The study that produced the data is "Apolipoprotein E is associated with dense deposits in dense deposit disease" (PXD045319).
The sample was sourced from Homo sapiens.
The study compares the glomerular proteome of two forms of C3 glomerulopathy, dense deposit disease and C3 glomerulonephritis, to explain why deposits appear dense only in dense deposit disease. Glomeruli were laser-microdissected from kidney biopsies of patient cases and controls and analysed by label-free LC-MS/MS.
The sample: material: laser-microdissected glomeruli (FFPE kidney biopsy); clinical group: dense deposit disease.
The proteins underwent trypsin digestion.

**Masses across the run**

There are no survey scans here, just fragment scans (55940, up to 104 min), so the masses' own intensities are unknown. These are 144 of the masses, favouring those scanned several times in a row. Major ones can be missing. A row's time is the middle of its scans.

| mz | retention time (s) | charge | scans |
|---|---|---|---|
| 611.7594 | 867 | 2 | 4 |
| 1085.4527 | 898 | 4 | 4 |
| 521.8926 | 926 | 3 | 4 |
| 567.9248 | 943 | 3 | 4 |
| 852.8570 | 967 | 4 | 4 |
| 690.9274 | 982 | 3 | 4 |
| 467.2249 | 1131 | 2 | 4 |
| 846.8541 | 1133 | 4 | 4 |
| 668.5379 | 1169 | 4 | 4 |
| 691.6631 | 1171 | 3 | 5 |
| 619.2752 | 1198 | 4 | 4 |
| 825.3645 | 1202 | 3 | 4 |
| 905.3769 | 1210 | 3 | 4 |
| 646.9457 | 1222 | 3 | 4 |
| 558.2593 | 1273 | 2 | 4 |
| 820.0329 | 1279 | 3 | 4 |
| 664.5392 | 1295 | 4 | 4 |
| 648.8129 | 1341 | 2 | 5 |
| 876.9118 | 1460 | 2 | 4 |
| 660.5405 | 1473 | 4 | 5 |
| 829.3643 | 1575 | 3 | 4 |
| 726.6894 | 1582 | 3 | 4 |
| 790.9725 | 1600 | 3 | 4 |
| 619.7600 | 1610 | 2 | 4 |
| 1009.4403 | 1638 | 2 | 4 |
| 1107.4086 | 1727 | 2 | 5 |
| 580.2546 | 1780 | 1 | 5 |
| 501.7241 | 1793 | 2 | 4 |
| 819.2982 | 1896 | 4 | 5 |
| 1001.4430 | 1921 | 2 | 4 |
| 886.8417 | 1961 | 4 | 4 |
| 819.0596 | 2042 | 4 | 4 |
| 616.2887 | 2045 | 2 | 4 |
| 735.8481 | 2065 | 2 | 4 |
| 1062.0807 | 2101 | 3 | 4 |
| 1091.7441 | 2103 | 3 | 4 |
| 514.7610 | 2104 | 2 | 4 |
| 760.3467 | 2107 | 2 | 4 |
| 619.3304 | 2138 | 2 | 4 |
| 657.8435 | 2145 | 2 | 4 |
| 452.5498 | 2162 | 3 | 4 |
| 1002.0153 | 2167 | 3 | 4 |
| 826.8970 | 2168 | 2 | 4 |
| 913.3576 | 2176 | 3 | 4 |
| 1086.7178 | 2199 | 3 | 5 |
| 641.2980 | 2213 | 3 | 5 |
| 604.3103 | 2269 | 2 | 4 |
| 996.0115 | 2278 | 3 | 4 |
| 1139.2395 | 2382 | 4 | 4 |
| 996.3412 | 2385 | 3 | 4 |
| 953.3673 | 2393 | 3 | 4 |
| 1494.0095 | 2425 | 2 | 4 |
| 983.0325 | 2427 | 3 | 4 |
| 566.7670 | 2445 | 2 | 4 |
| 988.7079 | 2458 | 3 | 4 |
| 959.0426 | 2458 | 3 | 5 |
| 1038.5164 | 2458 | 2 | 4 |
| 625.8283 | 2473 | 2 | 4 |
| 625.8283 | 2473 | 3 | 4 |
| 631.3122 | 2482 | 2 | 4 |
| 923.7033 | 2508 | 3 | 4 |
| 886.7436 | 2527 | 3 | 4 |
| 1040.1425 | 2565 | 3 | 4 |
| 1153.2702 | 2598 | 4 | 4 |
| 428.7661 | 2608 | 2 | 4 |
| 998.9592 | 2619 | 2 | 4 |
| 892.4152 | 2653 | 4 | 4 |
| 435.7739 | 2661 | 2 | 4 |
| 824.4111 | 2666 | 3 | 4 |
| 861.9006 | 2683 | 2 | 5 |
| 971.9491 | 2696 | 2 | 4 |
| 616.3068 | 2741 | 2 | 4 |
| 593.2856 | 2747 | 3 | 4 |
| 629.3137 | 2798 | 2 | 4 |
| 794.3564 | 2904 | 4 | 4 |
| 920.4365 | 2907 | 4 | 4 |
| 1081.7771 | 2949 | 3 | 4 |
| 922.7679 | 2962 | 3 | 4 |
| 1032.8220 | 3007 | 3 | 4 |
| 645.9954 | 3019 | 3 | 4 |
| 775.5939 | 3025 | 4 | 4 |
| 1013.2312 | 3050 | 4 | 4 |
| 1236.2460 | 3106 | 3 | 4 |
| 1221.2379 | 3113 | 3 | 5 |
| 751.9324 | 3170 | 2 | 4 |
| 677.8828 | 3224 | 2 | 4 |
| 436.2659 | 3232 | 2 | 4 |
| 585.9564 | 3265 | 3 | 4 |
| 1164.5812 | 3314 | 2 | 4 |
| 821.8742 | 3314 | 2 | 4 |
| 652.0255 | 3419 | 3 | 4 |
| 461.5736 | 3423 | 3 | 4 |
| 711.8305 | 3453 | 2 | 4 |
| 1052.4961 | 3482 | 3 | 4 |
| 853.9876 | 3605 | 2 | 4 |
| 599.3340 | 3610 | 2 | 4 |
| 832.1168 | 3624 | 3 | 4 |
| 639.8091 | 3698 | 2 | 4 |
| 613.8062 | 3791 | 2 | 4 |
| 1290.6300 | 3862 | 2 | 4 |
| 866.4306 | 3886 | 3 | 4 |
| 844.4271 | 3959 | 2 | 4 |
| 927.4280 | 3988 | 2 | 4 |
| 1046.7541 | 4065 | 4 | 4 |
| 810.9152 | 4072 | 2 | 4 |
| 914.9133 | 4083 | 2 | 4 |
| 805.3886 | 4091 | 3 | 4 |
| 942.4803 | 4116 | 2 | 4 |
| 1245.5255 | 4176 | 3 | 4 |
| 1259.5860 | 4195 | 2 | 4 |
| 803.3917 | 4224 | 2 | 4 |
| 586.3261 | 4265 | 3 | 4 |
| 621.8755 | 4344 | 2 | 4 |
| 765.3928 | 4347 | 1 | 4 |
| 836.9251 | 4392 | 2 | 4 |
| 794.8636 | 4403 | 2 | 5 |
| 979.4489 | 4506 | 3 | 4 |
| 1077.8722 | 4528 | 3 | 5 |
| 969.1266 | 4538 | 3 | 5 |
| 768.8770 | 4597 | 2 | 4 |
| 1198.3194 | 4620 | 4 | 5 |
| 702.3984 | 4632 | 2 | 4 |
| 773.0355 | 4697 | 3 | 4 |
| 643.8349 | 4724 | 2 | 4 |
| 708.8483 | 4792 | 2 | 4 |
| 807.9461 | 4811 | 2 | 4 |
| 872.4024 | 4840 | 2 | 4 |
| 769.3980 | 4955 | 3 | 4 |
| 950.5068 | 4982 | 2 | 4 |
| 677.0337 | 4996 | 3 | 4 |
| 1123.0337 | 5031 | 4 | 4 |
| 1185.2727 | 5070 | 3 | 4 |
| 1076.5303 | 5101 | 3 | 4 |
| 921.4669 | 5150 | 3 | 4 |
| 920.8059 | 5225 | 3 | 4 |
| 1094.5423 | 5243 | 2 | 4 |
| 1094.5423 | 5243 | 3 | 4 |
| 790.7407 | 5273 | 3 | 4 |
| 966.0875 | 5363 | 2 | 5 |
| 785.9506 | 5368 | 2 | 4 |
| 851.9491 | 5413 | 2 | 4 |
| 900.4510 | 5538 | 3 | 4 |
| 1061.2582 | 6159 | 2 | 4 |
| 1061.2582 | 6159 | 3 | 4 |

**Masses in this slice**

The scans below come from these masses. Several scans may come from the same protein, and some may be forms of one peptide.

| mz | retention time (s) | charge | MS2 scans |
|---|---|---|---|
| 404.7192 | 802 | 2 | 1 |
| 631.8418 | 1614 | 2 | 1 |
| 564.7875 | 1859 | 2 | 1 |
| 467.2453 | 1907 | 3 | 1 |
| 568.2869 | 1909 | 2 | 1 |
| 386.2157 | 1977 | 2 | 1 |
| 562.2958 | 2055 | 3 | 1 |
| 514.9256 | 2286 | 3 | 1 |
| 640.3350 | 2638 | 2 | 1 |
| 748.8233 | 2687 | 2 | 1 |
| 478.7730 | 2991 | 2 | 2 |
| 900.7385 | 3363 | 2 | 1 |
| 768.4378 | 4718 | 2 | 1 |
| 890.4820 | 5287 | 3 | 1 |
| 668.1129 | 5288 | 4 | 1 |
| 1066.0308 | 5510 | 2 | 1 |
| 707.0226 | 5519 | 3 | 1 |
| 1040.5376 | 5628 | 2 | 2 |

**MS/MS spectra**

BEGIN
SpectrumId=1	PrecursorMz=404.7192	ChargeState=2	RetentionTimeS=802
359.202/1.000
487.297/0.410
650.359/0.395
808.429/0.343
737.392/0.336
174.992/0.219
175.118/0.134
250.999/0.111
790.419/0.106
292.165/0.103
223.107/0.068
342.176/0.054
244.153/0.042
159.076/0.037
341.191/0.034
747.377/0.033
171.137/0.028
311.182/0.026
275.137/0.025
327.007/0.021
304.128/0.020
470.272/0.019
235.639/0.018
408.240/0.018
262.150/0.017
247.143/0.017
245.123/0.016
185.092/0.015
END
Sequence: ASYKPSR
P(correct): 99%
Source protein: Complement C5 (C5, P01031)
What each peak is: 159.076 b2, 175.118 y1, 185.092 int PS, 235.639 y4-NH3²⁺, 244.153 y4²⁺, 245.123 y2-NH3, 262.150 y2, 292.165 int YK, 304.128 b3-H2O, 341.191 y3-H2O, 342.176 y3-NH3, 359.202 y3, 470.272 y4-NH3, 487.297 y4, 650.359 y5, 737.392 y6, 808.429 parent

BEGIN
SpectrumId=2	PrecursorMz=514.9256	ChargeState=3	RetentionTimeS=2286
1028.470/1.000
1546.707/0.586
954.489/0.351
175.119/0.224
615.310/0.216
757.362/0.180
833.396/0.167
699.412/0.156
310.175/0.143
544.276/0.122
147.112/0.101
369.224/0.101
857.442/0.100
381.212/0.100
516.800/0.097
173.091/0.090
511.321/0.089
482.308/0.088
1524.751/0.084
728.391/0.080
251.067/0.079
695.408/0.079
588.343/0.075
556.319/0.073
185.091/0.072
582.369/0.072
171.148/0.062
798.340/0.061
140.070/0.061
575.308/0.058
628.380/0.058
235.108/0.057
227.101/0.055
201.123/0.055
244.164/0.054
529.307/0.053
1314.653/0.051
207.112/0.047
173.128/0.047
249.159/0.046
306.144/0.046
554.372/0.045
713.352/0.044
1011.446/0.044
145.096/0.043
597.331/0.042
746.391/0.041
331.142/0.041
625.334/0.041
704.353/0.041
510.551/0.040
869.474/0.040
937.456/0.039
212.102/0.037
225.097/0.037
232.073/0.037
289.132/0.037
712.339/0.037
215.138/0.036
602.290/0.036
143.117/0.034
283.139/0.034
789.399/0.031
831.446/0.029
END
Sequence: QTAC(cam)KPEIAYAYK
P(correct): 99%
Source protein: Complement C5 (C5, P01031)
What each peak is: 147.112 y1, 212.102 b2-H2O, 283.139 b3-H2O, 306.144 int AYA, 310.175 y2, 381.212 y3, 544.276 y4, 615.310 y5, 728.391 y6, 798.340 b7-NH3, 857.442 y7, 937.456 y8-NH3, 954.489 y8

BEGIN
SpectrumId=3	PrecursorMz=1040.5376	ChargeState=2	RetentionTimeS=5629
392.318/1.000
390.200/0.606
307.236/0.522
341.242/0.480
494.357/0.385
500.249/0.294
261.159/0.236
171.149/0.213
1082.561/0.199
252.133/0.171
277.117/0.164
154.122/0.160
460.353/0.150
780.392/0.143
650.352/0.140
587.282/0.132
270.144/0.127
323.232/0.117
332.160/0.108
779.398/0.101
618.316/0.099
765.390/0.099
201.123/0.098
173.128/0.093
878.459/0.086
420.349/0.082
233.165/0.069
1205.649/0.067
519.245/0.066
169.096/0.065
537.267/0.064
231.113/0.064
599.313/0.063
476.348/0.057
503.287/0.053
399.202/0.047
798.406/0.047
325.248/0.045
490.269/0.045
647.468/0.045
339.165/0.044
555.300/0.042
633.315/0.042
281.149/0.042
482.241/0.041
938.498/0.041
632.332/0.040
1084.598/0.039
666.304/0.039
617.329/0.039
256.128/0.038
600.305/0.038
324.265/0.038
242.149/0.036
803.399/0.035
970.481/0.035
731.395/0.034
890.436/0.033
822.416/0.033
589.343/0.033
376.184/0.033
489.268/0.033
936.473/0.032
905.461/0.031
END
Sequence: IFELFEVGFLSPATFTVY
P(correct): 99%
Source protein: Complement C5 (C5, P01031)
What each peak is: 233.165 a2, 252.133 int PAT-H2O, 256.128 int SPA, 261.159 b2, 270.144 int PAT, 281.149 y2, 376.184 int FEV, 390.200 b3, 489.268 int LFEV, 503.287 b4, 519.245 int ELFE, 537.267 int FELF, 617.329 int PATFTV, 632.332 b5-H2O, 650.352 b5, 779.398 b6, 780.392 y7-H2O, 798.406 y7, 878.459 b7, 1082.561 b9

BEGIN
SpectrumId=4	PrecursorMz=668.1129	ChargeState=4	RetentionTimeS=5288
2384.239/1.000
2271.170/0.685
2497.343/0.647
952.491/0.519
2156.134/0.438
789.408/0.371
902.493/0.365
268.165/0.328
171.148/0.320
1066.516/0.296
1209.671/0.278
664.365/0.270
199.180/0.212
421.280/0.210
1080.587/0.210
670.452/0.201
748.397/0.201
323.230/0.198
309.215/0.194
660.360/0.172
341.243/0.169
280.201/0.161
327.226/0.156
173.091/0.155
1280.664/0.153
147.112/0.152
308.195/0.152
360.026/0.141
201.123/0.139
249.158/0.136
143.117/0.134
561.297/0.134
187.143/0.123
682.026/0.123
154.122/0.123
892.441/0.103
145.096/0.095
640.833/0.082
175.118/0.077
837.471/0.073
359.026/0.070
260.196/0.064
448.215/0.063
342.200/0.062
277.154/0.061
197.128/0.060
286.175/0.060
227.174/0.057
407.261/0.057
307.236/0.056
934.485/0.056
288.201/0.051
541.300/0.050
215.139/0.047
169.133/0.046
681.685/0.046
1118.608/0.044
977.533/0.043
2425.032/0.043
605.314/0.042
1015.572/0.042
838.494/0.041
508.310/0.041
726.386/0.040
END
Sequence: ATLLDIYK(me)TGEAVAEKDSEITFIK
P(correct): 70%
Next best: ATLLD(me)IYKTGEAVAEKDSEITFIK - 10%; none of these - 20%
Localization is not certain.
Source protein: Complement C5 (C5, P01031), if the peptide is right
What each peak is (first sequence): 145.096 a2, 147.112 y1, 173.091 b2, 187.143 int TL-CO, 197.128 int TL-H2O, 199.180 int LL-CO, 215.139 int TL, 227.174 int LL, 249.158 int IY-CO, 260.196 y2, 268.165 b3-H2O, 277.154 int IY, 286.175 b3, 342.200 int LLD, 407.261 y3, 508.310 y4, 605.314 y10²⁺, 640.833 y11²⁺, 681.685 y18³⁺, 837.471 y7, 934.485 y8-H2O, 952.491 y8, 1015.572 b9-H2O, 1080.587 y9, 1280.664 y11, 2156.134 y19, 2271.170 y20, 2384.239 y21, 2497.343 y22

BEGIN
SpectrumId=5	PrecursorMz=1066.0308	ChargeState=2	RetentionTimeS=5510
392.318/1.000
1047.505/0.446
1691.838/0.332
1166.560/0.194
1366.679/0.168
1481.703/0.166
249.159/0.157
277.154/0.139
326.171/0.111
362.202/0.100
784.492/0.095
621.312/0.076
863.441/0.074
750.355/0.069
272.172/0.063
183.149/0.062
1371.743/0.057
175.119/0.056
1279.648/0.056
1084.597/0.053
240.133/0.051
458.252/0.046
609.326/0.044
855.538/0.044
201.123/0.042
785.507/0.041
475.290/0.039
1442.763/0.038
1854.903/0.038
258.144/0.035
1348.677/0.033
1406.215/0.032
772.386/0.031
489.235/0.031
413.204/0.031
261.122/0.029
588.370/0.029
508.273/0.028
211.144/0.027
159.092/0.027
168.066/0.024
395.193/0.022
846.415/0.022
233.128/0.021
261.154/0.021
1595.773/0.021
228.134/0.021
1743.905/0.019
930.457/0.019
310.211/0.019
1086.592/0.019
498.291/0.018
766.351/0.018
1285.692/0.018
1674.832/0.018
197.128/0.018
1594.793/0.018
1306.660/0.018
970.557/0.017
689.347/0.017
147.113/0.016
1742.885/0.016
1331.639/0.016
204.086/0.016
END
Sequence: YIYPLDSLTW(ox)IEYWPR
P(correct): 75%
Next best: none of these - 25%
Source protein: Complement C5 (C5, P01031), if the peptide is right
What each peak is: 159.092 immonium W, 175.119 y1, 183.149 int PL-CO, 201.123 int SL, 211.144 int PL, 233.128 int YP-CO, 249.159 a2, 261.122 int YP, 272.172 y2, 277.154 b2, 326.171 int PLD, 413.204 int PLDS, 458.252 y3, 489.235 int YPLD, 621.312 y4, 750.355 y5, 863.441 y6, 1047.505 y7-H2O, 1166.560 y8, 1279.648 y9, 1348.677 y10-H2O, 1366.679 y10, 1481.703 y11, 1594.793 y12, 1691.838 y13, 1854.903 y14

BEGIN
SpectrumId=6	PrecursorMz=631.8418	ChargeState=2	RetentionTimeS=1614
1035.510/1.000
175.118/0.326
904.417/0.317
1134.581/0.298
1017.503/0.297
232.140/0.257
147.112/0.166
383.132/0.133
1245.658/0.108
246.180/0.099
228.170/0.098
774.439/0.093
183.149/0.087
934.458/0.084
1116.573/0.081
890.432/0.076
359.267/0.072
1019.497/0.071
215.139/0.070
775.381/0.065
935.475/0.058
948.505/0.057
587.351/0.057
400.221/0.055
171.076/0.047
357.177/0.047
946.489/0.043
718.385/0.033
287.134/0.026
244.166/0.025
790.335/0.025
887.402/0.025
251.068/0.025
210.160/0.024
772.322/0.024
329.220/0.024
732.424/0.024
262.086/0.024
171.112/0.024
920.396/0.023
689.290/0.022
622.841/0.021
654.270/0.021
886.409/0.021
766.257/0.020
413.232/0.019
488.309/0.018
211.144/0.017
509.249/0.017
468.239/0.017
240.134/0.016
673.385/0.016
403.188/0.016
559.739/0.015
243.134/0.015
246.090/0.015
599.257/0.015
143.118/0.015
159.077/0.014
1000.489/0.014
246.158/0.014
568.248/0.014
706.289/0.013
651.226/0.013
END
Sequence: KVTC(cam)TNAELVK
P(correct): 99%
Source protein: Complement C5 (C5, P01031)
What each peak is: 147.112 y1, 210.160 b2-H2O, 211.144 b2-NH3, 215.139 int EL-CO, 228.170 b2, 243.134 int EL, 246.180 y2, 262.086 int TC(cam), 287.134 b5-NH3²⁺, 329.220 b3, 359.267 y3, 488.309 y4, 509.249 b9²⁺, 622.841 parent-H2O²⁺, 673.385 y6, 774.439 y7, 775.381 b7, 886.409 b8-H2O, 887.402 b8-NH3, 904.417 b8, 934.458 y8, 1000.489 b9-NH3, 1017.503 b9, 1035.510 y9, 1116.573 b10, 1134.581 y10

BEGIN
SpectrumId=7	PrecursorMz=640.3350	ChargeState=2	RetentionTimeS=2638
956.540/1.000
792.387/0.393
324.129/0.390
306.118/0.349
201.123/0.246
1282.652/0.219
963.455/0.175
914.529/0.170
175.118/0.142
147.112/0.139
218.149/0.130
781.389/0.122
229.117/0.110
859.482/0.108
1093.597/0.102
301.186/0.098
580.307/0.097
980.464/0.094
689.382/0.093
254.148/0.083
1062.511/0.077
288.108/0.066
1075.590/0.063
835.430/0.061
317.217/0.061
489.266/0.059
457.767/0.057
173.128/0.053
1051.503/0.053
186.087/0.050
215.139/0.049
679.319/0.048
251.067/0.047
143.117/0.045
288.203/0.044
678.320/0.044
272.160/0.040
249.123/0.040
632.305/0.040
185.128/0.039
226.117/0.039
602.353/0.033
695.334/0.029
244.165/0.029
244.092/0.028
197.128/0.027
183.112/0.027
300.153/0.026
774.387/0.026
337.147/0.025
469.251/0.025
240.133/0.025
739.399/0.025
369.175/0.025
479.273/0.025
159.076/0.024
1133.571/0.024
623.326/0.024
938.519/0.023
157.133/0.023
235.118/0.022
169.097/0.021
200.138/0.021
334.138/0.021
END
Sequence: GEHPGLSIGDVAK
P(correct): 99%
Source protein: High mobility group protein B1 (HMGB1, P09429) (or a close relative)
What each peak is: 147.112 y1, 159.076 a2, 200.138 y2-H2O, 201.123 y2-NH3, 218.149 y2, 235.118 int HP, 306.118 b3-H2O, 317.217 y3, 324.129 b3, 489.266 y5, 602.353 y6, 678.320 b7, 689.382 y7, 859.482 y9, 938.519 y10-H2O, 956.540 y10, 963.455 b10, 1062.511 b11, 1075.590 y11-H2O, 1093.597 y11

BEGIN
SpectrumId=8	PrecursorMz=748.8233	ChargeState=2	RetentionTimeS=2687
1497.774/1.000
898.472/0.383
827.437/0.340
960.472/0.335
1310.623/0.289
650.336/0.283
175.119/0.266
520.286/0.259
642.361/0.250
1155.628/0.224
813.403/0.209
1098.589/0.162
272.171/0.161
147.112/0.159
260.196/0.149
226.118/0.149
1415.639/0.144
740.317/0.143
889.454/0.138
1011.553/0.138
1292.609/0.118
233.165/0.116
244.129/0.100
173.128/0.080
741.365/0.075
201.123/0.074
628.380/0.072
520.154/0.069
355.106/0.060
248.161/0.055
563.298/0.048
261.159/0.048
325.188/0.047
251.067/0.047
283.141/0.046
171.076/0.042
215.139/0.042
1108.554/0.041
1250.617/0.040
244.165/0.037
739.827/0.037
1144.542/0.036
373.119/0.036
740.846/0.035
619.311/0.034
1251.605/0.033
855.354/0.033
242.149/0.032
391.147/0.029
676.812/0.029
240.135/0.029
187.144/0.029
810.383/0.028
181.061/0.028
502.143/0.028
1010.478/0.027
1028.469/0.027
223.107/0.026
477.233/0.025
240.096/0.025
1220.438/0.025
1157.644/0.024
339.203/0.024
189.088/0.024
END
Sequence: QC(cam)TM(ox)FYSTSN(deam)IK
P(correct): 95%
Source protein: Complement C5 (C5, P01031)
What each peak is: 147.112 y1, 260.196 y2, 373.119 b3-NH3, 391.147 int STSN(deam), 520.154 b4-NH3, 563.298 y5, 650.336 y6, 739.827 parent-H2O²⁺, 740.317 parent-NH3²⁺, 813.403 y7, 960.472 y8, 1220.438 b10-NH3

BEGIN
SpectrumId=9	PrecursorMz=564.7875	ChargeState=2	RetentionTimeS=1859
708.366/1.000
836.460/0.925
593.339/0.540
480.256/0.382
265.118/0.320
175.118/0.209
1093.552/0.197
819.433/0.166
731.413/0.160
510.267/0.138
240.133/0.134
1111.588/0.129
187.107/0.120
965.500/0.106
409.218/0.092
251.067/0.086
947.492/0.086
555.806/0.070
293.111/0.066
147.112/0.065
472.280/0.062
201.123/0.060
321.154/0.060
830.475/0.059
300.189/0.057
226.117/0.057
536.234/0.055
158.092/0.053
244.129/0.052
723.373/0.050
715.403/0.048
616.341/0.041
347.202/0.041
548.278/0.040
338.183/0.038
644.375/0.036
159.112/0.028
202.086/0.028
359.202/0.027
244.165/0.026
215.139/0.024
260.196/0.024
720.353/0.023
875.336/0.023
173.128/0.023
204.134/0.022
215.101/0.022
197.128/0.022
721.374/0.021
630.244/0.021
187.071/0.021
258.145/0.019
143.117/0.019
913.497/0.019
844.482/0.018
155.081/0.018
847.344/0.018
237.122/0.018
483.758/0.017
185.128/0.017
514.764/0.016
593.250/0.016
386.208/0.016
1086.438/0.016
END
Sequence: YEKDIAAYR
P(correct): 99%
Source protein: High mobility group protein B1 (HMGB1, P09429) (or a close relative)
What each peak is: 158.092 y1-NH3, 175.118 y1, 185.128 int IA, 240.133 int EK-H2O, 244.129 int KD, 258.145 int EK, 265.118 a2, 293.111 b2, 321.154 y2-NH3, 338.183 y2, 409.218 y3, 480.256 y4, 536.234 b4, 593.339 y5, 708.366 y6, 720.353 b6, 819.433 y7-NH3, 836.460 y7, 947.492 y8-H2O, 965.500 y8

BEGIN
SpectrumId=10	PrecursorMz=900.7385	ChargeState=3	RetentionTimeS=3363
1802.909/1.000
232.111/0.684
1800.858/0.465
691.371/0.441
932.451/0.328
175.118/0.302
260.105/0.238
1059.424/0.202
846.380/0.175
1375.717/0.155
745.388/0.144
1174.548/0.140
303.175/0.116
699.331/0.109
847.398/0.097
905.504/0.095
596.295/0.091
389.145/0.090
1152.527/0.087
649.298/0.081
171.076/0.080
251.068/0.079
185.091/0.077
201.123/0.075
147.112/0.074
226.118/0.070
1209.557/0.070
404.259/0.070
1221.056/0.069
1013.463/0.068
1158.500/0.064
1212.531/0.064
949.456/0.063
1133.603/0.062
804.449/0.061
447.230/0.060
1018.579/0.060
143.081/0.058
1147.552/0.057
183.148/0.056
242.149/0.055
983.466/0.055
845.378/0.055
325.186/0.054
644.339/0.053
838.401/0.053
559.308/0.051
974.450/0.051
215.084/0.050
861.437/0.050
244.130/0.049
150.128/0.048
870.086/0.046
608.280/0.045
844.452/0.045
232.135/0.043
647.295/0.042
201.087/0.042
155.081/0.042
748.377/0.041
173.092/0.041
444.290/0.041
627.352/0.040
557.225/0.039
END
Sequence: C(cam)VEADC(cam)GQM(ox)QEELDLTISAETRK via the M+1 peak
P(correct): 90%
Source protein: Complement C5 (C5, P01031)
What each peak is: 147.112 y1, 232.111 a2, 260.105 b2, 389.145 b3, 404.259 y3, 691.371 y6, 804.449 y7, 905.504 y8, 974.450 y17-NH3²⁺, 1018.579 y9, 1133.603 y10, 1375.717 y12

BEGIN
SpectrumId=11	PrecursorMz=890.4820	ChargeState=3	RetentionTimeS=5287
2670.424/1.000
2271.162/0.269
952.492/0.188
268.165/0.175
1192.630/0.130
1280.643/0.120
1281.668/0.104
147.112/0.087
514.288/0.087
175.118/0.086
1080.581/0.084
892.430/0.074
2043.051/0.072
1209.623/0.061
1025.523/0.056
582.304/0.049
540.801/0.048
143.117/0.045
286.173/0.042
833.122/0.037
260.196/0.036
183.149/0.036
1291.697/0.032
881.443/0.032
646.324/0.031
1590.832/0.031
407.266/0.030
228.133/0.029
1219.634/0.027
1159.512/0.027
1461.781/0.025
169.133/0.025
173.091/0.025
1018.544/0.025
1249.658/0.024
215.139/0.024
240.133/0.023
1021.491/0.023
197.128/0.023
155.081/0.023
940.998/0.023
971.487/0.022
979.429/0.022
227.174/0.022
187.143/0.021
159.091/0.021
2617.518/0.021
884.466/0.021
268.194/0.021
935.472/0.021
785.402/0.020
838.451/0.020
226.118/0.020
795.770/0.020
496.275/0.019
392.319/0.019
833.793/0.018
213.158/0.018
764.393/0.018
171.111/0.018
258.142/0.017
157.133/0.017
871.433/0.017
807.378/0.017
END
Sequence: ATLLDIYK(me)TGEAVAEKDSEITFIK
P(correct): 70%
Next best: ATLLDIYKTGE(me)AVAEKDSEITFIK - 15%; none of these - 15%
Localization is not certain.
Source protein: Complement C5 (C5, P01031)
What each peak is (first sequence): 147.112 y1, 155.081 b2-H2O, 173.091 b2, 260.196 y2, 268.165 b3-H2O, 286.173 b3, 407.266 y3, 496.275 b5-H2O, 514.288 b5, 540.801 y9²⁺, 884.466 parent-H2O³⁺, 935.472 y8-NH3, 952.492 y8, 1080.581 y9, 1192.630 y21²⁺, 1209.623 y10, 1219.634 b11, 1280.643 y11, 2043.051 y18, 2271.162 y20

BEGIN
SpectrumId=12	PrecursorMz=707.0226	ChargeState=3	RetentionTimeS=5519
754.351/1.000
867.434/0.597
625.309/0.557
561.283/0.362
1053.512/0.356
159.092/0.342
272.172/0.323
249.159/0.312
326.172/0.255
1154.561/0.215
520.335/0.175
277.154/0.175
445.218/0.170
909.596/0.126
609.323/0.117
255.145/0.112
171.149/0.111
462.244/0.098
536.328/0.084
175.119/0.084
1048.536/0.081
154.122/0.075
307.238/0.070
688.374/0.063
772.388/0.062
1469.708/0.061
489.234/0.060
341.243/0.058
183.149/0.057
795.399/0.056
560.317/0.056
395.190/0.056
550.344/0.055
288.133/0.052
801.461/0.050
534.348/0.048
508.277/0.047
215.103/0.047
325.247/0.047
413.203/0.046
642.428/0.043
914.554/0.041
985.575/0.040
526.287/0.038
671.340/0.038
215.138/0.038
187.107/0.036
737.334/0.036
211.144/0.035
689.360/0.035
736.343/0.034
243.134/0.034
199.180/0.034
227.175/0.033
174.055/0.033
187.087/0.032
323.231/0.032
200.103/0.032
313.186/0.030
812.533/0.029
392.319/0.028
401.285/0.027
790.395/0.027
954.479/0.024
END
Sequence: YIYPLDSLTWIEYW(kyn)PR
P(correct): 90%
Source protein: Complement C5 (C5, P01031)
What each peak is: 159.092 immonium W, 175.119 y1, 183.149 int PL-CO, 211.144 int PL, 215.138 int LT, 243.134 int IE, 249.159 a2, 255.145 y2-NH3, 272.172 y2, 277.154 b2, 288.133 int TW, 326.172 int PLD, 413.203 int PLDS, 445.218 y3-NH3, 462.244 y3, 489.234 int YPLD, 526.287 int PLDSL, 625.309 y4, 736.343 y5-H2O, 754.351 y5, 867.434 y6, 1048.536 b9-H2O, 1053.512 y7, 1154.561 y8, 1469.708 y11

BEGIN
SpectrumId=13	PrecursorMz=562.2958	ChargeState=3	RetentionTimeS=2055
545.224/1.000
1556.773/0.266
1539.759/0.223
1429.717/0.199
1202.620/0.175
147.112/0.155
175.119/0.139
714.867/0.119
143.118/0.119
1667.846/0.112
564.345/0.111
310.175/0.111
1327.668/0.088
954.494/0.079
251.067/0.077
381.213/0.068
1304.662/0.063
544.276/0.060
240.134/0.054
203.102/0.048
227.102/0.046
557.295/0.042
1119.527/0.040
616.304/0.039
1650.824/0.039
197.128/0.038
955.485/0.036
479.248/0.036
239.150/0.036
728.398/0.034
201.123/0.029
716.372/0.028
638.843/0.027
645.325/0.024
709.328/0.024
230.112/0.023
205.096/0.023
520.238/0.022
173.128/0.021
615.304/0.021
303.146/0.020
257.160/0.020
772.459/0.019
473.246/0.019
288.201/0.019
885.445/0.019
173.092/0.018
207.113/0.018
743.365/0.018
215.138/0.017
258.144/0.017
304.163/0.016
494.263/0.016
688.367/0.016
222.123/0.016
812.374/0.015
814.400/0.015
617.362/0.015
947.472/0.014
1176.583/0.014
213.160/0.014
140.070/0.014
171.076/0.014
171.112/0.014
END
Compared with scan 2, the neutral mass is about 142.11 Da heavier. Shared peaks include that scan's y1, y2, y3, y4, y5, y6 and y8.
Sequence: KQTAC(cam)K(me)PEIAYAYK
P(correct): 85%
Next best: none of these - 15%
Source protein: Complement C5 (C5, P01031)
What each peak is: 147.112 y1, 239.150 b2-H2O, 240.134 b2-NH3, 257.160 b2, 310.175 y2, 381.213 y3, 479.248 b8²⁺, 544.276 y4, 615.304 y5, 645.325 int PEIAYA, 714.867 y12²⁺, 728.398 y6, 954.494 y8, 1304.662 b11, 1327.668 y11, 1539.759 y13-NH3, 1556.773 y13

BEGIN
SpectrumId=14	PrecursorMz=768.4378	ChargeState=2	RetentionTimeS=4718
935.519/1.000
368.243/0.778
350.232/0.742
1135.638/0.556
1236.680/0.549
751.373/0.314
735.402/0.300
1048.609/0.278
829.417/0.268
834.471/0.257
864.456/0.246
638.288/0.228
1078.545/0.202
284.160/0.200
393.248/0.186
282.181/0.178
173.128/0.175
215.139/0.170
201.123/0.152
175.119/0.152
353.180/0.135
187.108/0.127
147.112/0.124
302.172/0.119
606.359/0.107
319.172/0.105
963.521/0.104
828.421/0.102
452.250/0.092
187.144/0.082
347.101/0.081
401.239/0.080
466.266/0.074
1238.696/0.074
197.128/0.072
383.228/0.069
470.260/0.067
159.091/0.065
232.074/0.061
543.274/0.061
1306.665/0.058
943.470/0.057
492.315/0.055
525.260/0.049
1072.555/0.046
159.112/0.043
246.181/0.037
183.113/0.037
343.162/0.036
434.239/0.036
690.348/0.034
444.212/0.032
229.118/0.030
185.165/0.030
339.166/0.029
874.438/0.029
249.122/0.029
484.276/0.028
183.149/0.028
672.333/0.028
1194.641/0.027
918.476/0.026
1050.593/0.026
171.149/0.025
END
Sequence: VSITSITVENVFVK
P(correct): 99%
Source protein: Complement C5 (C5, P01031)
What each peak is: 147.112 y1, 159.112 a2, 173.128 int SI-CO, 183.113 int SI-H2O, 187.108 b2, 187.144 int IT-CO, 197.128 int IT-H2O, 201.123 int SI, 215.139 int IT, 229.118 int VE, 246.181 y2, 282.181 b3-H2O, 284.160 int SIT-H2O, 302.172 int SIT, 343.162 int VEN, 383.228 b4-H2O, 393.248 y3, 401.239 b4, 470.260 b5-H2O, 492.315 y4, 606.359 y5, 735.402 y6, 834.471 y7, 935.519 y8, 1048.609 y9, 1135.638 y10, 1236.680 y11

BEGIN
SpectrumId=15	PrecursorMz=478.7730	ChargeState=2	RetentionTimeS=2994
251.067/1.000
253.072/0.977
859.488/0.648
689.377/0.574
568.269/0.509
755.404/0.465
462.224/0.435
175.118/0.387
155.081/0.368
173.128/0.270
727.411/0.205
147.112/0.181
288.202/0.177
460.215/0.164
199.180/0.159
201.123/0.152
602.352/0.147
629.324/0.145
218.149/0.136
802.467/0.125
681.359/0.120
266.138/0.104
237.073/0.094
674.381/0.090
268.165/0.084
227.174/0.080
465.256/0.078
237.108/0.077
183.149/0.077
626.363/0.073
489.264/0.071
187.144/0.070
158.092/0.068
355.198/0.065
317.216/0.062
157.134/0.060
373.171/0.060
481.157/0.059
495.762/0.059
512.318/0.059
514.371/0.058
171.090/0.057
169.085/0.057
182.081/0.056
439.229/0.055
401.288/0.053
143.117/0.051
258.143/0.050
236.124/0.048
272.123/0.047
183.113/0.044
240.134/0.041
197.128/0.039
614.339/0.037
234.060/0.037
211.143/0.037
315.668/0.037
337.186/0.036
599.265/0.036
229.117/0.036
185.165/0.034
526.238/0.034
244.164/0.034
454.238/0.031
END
Against scan 7, this peptide measures about 323.12 Da lighter. The peaks in common include that scan's y1, y2, y3, y5, y6, y7 and y9. Moved by the same mass: scan 7's b7 to 355.198 (b4 here).
Sequence: PGLSIGDVAK
P(correct): 70%
Next best: PGISIGDVAK - 25%
Mass alone cannot separate the I and L versions.
Source protein: High mobility group protein B1 (HMGB1, P09429) (or a close relative)
What each peak is (first sequence): 147.112 y1, 155.081 b2, 201.123 y2-NH3, 218.149 y2, 240.134 int GLS-H2O, 258.143 int GLS, 268.165 b3, 272.123 int GDV, 317.216 y3, 337.186 b4-H2O, 355.198 b4, 373.171 int SIGD, 489.264 y5, 602.352 y6, 689.377 y7, 802.467 y8, 859.488 y9

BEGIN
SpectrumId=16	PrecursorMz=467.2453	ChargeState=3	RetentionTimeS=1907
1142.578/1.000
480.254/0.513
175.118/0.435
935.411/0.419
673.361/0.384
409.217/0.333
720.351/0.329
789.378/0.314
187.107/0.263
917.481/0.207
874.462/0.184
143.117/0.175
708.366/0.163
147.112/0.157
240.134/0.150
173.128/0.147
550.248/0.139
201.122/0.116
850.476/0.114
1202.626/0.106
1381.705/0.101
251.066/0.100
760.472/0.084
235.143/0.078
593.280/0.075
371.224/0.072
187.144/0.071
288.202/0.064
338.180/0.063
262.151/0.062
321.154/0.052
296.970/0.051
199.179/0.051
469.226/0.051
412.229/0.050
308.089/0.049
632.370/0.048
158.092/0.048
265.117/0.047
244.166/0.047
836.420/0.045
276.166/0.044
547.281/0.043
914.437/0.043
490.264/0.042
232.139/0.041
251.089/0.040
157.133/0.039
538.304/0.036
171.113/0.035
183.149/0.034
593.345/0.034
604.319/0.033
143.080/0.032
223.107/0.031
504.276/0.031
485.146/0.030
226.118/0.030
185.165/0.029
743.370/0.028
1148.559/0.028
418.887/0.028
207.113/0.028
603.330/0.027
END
Against scan 9, the neutral mass is about 271.15 Da heavier. The peaks in common include that scan's y1, y2, y3, y4, y5 and y6.
Sequence: EKYEK(me)DIAAYR
P(correct): 90%
Source protein: High mobility group protein B1 (HMGB1, P09429) (or a close relative)
What each peak is: 143.080 int AA, 158.092 y1-NH3, 175.118 y1, 240.134 b2-H2O, 321.154 y2-NH3, 338.180 y2, 409.217 y3, 480.254 y4, 490.264 y8²⁺, 550.248 b4, 593.345 y5, 708.366 y6, 789.378 b6-H2O, 850.476 y7, 1142.578 y9

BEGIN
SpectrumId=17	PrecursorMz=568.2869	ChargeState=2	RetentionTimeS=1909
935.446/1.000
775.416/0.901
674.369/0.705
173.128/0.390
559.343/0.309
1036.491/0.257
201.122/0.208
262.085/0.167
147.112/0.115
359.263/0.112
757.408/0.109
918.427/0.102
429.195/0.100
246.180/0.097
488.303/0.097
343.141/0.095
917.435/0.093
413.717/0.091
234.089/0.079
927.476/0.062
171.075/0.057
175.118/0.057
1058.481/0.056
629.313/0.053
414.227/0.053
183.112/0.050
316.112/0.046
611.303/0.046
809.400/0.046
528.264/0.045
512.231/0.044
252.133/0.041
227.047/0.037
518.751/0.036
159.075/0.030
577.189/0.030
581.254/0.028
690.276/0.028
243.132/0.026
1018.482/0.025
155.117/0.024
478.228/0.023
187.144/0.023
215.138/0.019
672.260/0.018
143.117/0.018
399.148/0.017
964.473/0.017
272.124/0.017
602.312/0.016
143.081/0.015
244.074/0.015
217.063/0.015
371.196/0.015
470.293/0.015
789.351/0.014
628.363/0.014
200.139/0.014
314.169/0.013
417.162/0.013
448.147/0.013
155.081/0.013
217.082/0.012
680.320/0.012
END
Relative to scan 6, this peptide measures about 127.11 Da lighter. Shared peaks include scan 6's y1, y2, y3 and y4.
Sequence: VTC(cam)TN(deam)AELVK
P(correct): 99%
Source protein: Complement C5 (C5, P01031)
What each peak is: 147.112 y1, 173.128 a2, 183.112 b2-H2O, 201.122 b2, 215.138 int EL-CO, 217.082 int TN(deam), 234.089 int TC(cam)-CO, 243.132 int EL, 244.074 int TC(cam)-H2O, 246.180 y2, 262.085 int TC(cam), 314.169 int AEL, 316.112 int N(deam)AE, 343.141 b3-H2O, 359.263 y3, 417.162 int TN(deam)AE, 429.195 int N(deam)AEL, 448.147 int C(cam)TN(deam)A, 470.293 y4-H2O, 488.303 y4, 518.751 y9²⁺, 559.343 y5, 674.369 y6, 757.408 y7-H2O, 775.416 y7, 917.435 y8-H2O, 918.427 y8-NH3, 935.446 y8, 1018.482 y9-H2O, 1036.491 y9

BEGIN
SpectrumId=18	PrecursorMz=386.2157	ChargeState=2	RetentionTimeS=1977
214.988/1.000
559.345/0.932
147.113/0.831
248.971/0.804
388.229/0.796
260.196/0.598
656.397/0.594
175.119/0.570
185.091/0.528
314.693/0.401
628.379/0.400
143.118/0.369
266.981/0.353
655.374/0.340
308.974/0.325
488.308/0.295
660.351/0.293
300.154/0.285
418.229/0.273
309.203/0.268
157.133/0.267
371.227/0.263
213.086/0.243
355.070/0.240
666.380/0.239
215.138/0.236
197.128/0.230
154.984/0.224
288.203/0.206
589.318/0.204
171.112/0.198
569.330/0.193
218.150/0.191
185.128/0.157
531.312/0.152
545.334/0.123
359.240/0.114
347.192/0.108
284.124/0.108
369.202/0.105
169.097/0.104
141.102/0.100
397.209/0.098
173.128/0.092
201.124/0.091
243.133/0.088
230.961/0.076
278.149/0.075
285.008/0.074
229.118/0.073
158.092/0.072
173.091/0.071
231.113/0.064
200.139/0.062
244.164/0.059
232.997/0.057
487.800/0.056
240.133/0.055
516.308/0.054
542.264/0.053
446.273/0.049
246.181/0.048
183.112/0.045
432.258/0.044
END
Sequence: DPALDLK
P(correct): 99%
Source protein: Carbohydrate sulfotransferase 2 (CHST2, Q9Y4C5)
What each peak is: 147.113 y1, 185.091 a2, 213.086 b2, 260.196 y2, 284.124 b3, 300.154 int ALD, 397.209 b4, 488.308 y4, 559.345 y5, 656.397 y6

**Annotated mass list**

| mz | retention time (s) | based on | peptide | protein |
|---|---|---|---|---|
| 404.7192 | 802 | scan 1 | ASYKPSR | C5 |
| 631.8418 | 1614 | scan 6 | KVTC(cam)TNAELVK | C5 |
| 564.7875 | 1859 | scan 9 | YEKDIAAYR | HMGB1 (or a close relative) |
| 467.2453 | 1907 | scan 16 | EKYEK(me)DIAAYR | HMGB1 (or a close relative) |
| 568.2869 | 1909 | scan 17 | VTC(cam)TN(deam)AELVK | C5 |
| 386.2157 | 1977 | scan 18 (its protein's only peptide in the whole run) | DPALDLK | CHST2 (rests on one peptide) |
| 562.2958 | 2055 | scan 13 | KQTAC(cam)K(me)PEIAYAYK | C5 |
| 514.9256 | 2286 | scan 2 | QTAC(cam)KPEIAYAYK | C5 |
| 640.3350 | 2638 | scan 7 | GEHPGLSIGDVAK | HMGB1 (or a close relative) |
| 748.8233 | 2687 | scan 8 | QC(cam)TM(ox)FYSTSN(deam)IK | C5 |
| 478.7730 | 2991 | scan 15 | PGLSIGDVAK (I or L uncertain) | HMGB1 (or a close relative) |
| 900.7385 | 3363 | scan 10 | C(cam)VEADC(cam)GQM(ox)QEELDLTISAETRK via the M+1 peak | C5 |
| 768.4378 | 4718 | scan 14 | VSITSITVENVFVK | C5 |
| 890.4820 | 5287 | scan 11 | ATLLDIYK(me)TGEAVAEKDSEITFIK (site uncertain) | C5 |
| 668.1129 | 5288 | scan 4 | ATLLDIYK(me)TGEAVAEKDSEITFIK (uncertain) | C5, if the peptide is right |
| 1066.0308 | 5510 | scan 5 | YIYPLDSLTW(ox)IEYWPR (uncertain) | C5, if the peptide is right |
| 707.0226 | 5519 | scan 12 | YIYPLDSLTWIEYW(kyn)PR | C5 |
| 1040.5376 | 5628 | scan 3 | IFELFEVGFLSPATFTVY | C5 |

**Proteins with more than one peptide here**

- Scans 1, 2, 3, 6, 8, 10, 11, 12, 13, 14 and 17: 11 peptides of Complement C5 (C5, P01031). These scans cover residues 1406-1412, 1479-1496, 1504-1515, 1527-1576, 1579-1613 and 1635-1650 of its 1676 residues. Scans 4 and 5 may belong here too.
- Scans 7, 9, 15 and 16: 4 peptides of High mobility group protein B1 (HMGB1, P09429). These scans cover residues 115-127 and 153-163 of its 215 residues. Each could also come from a close relative.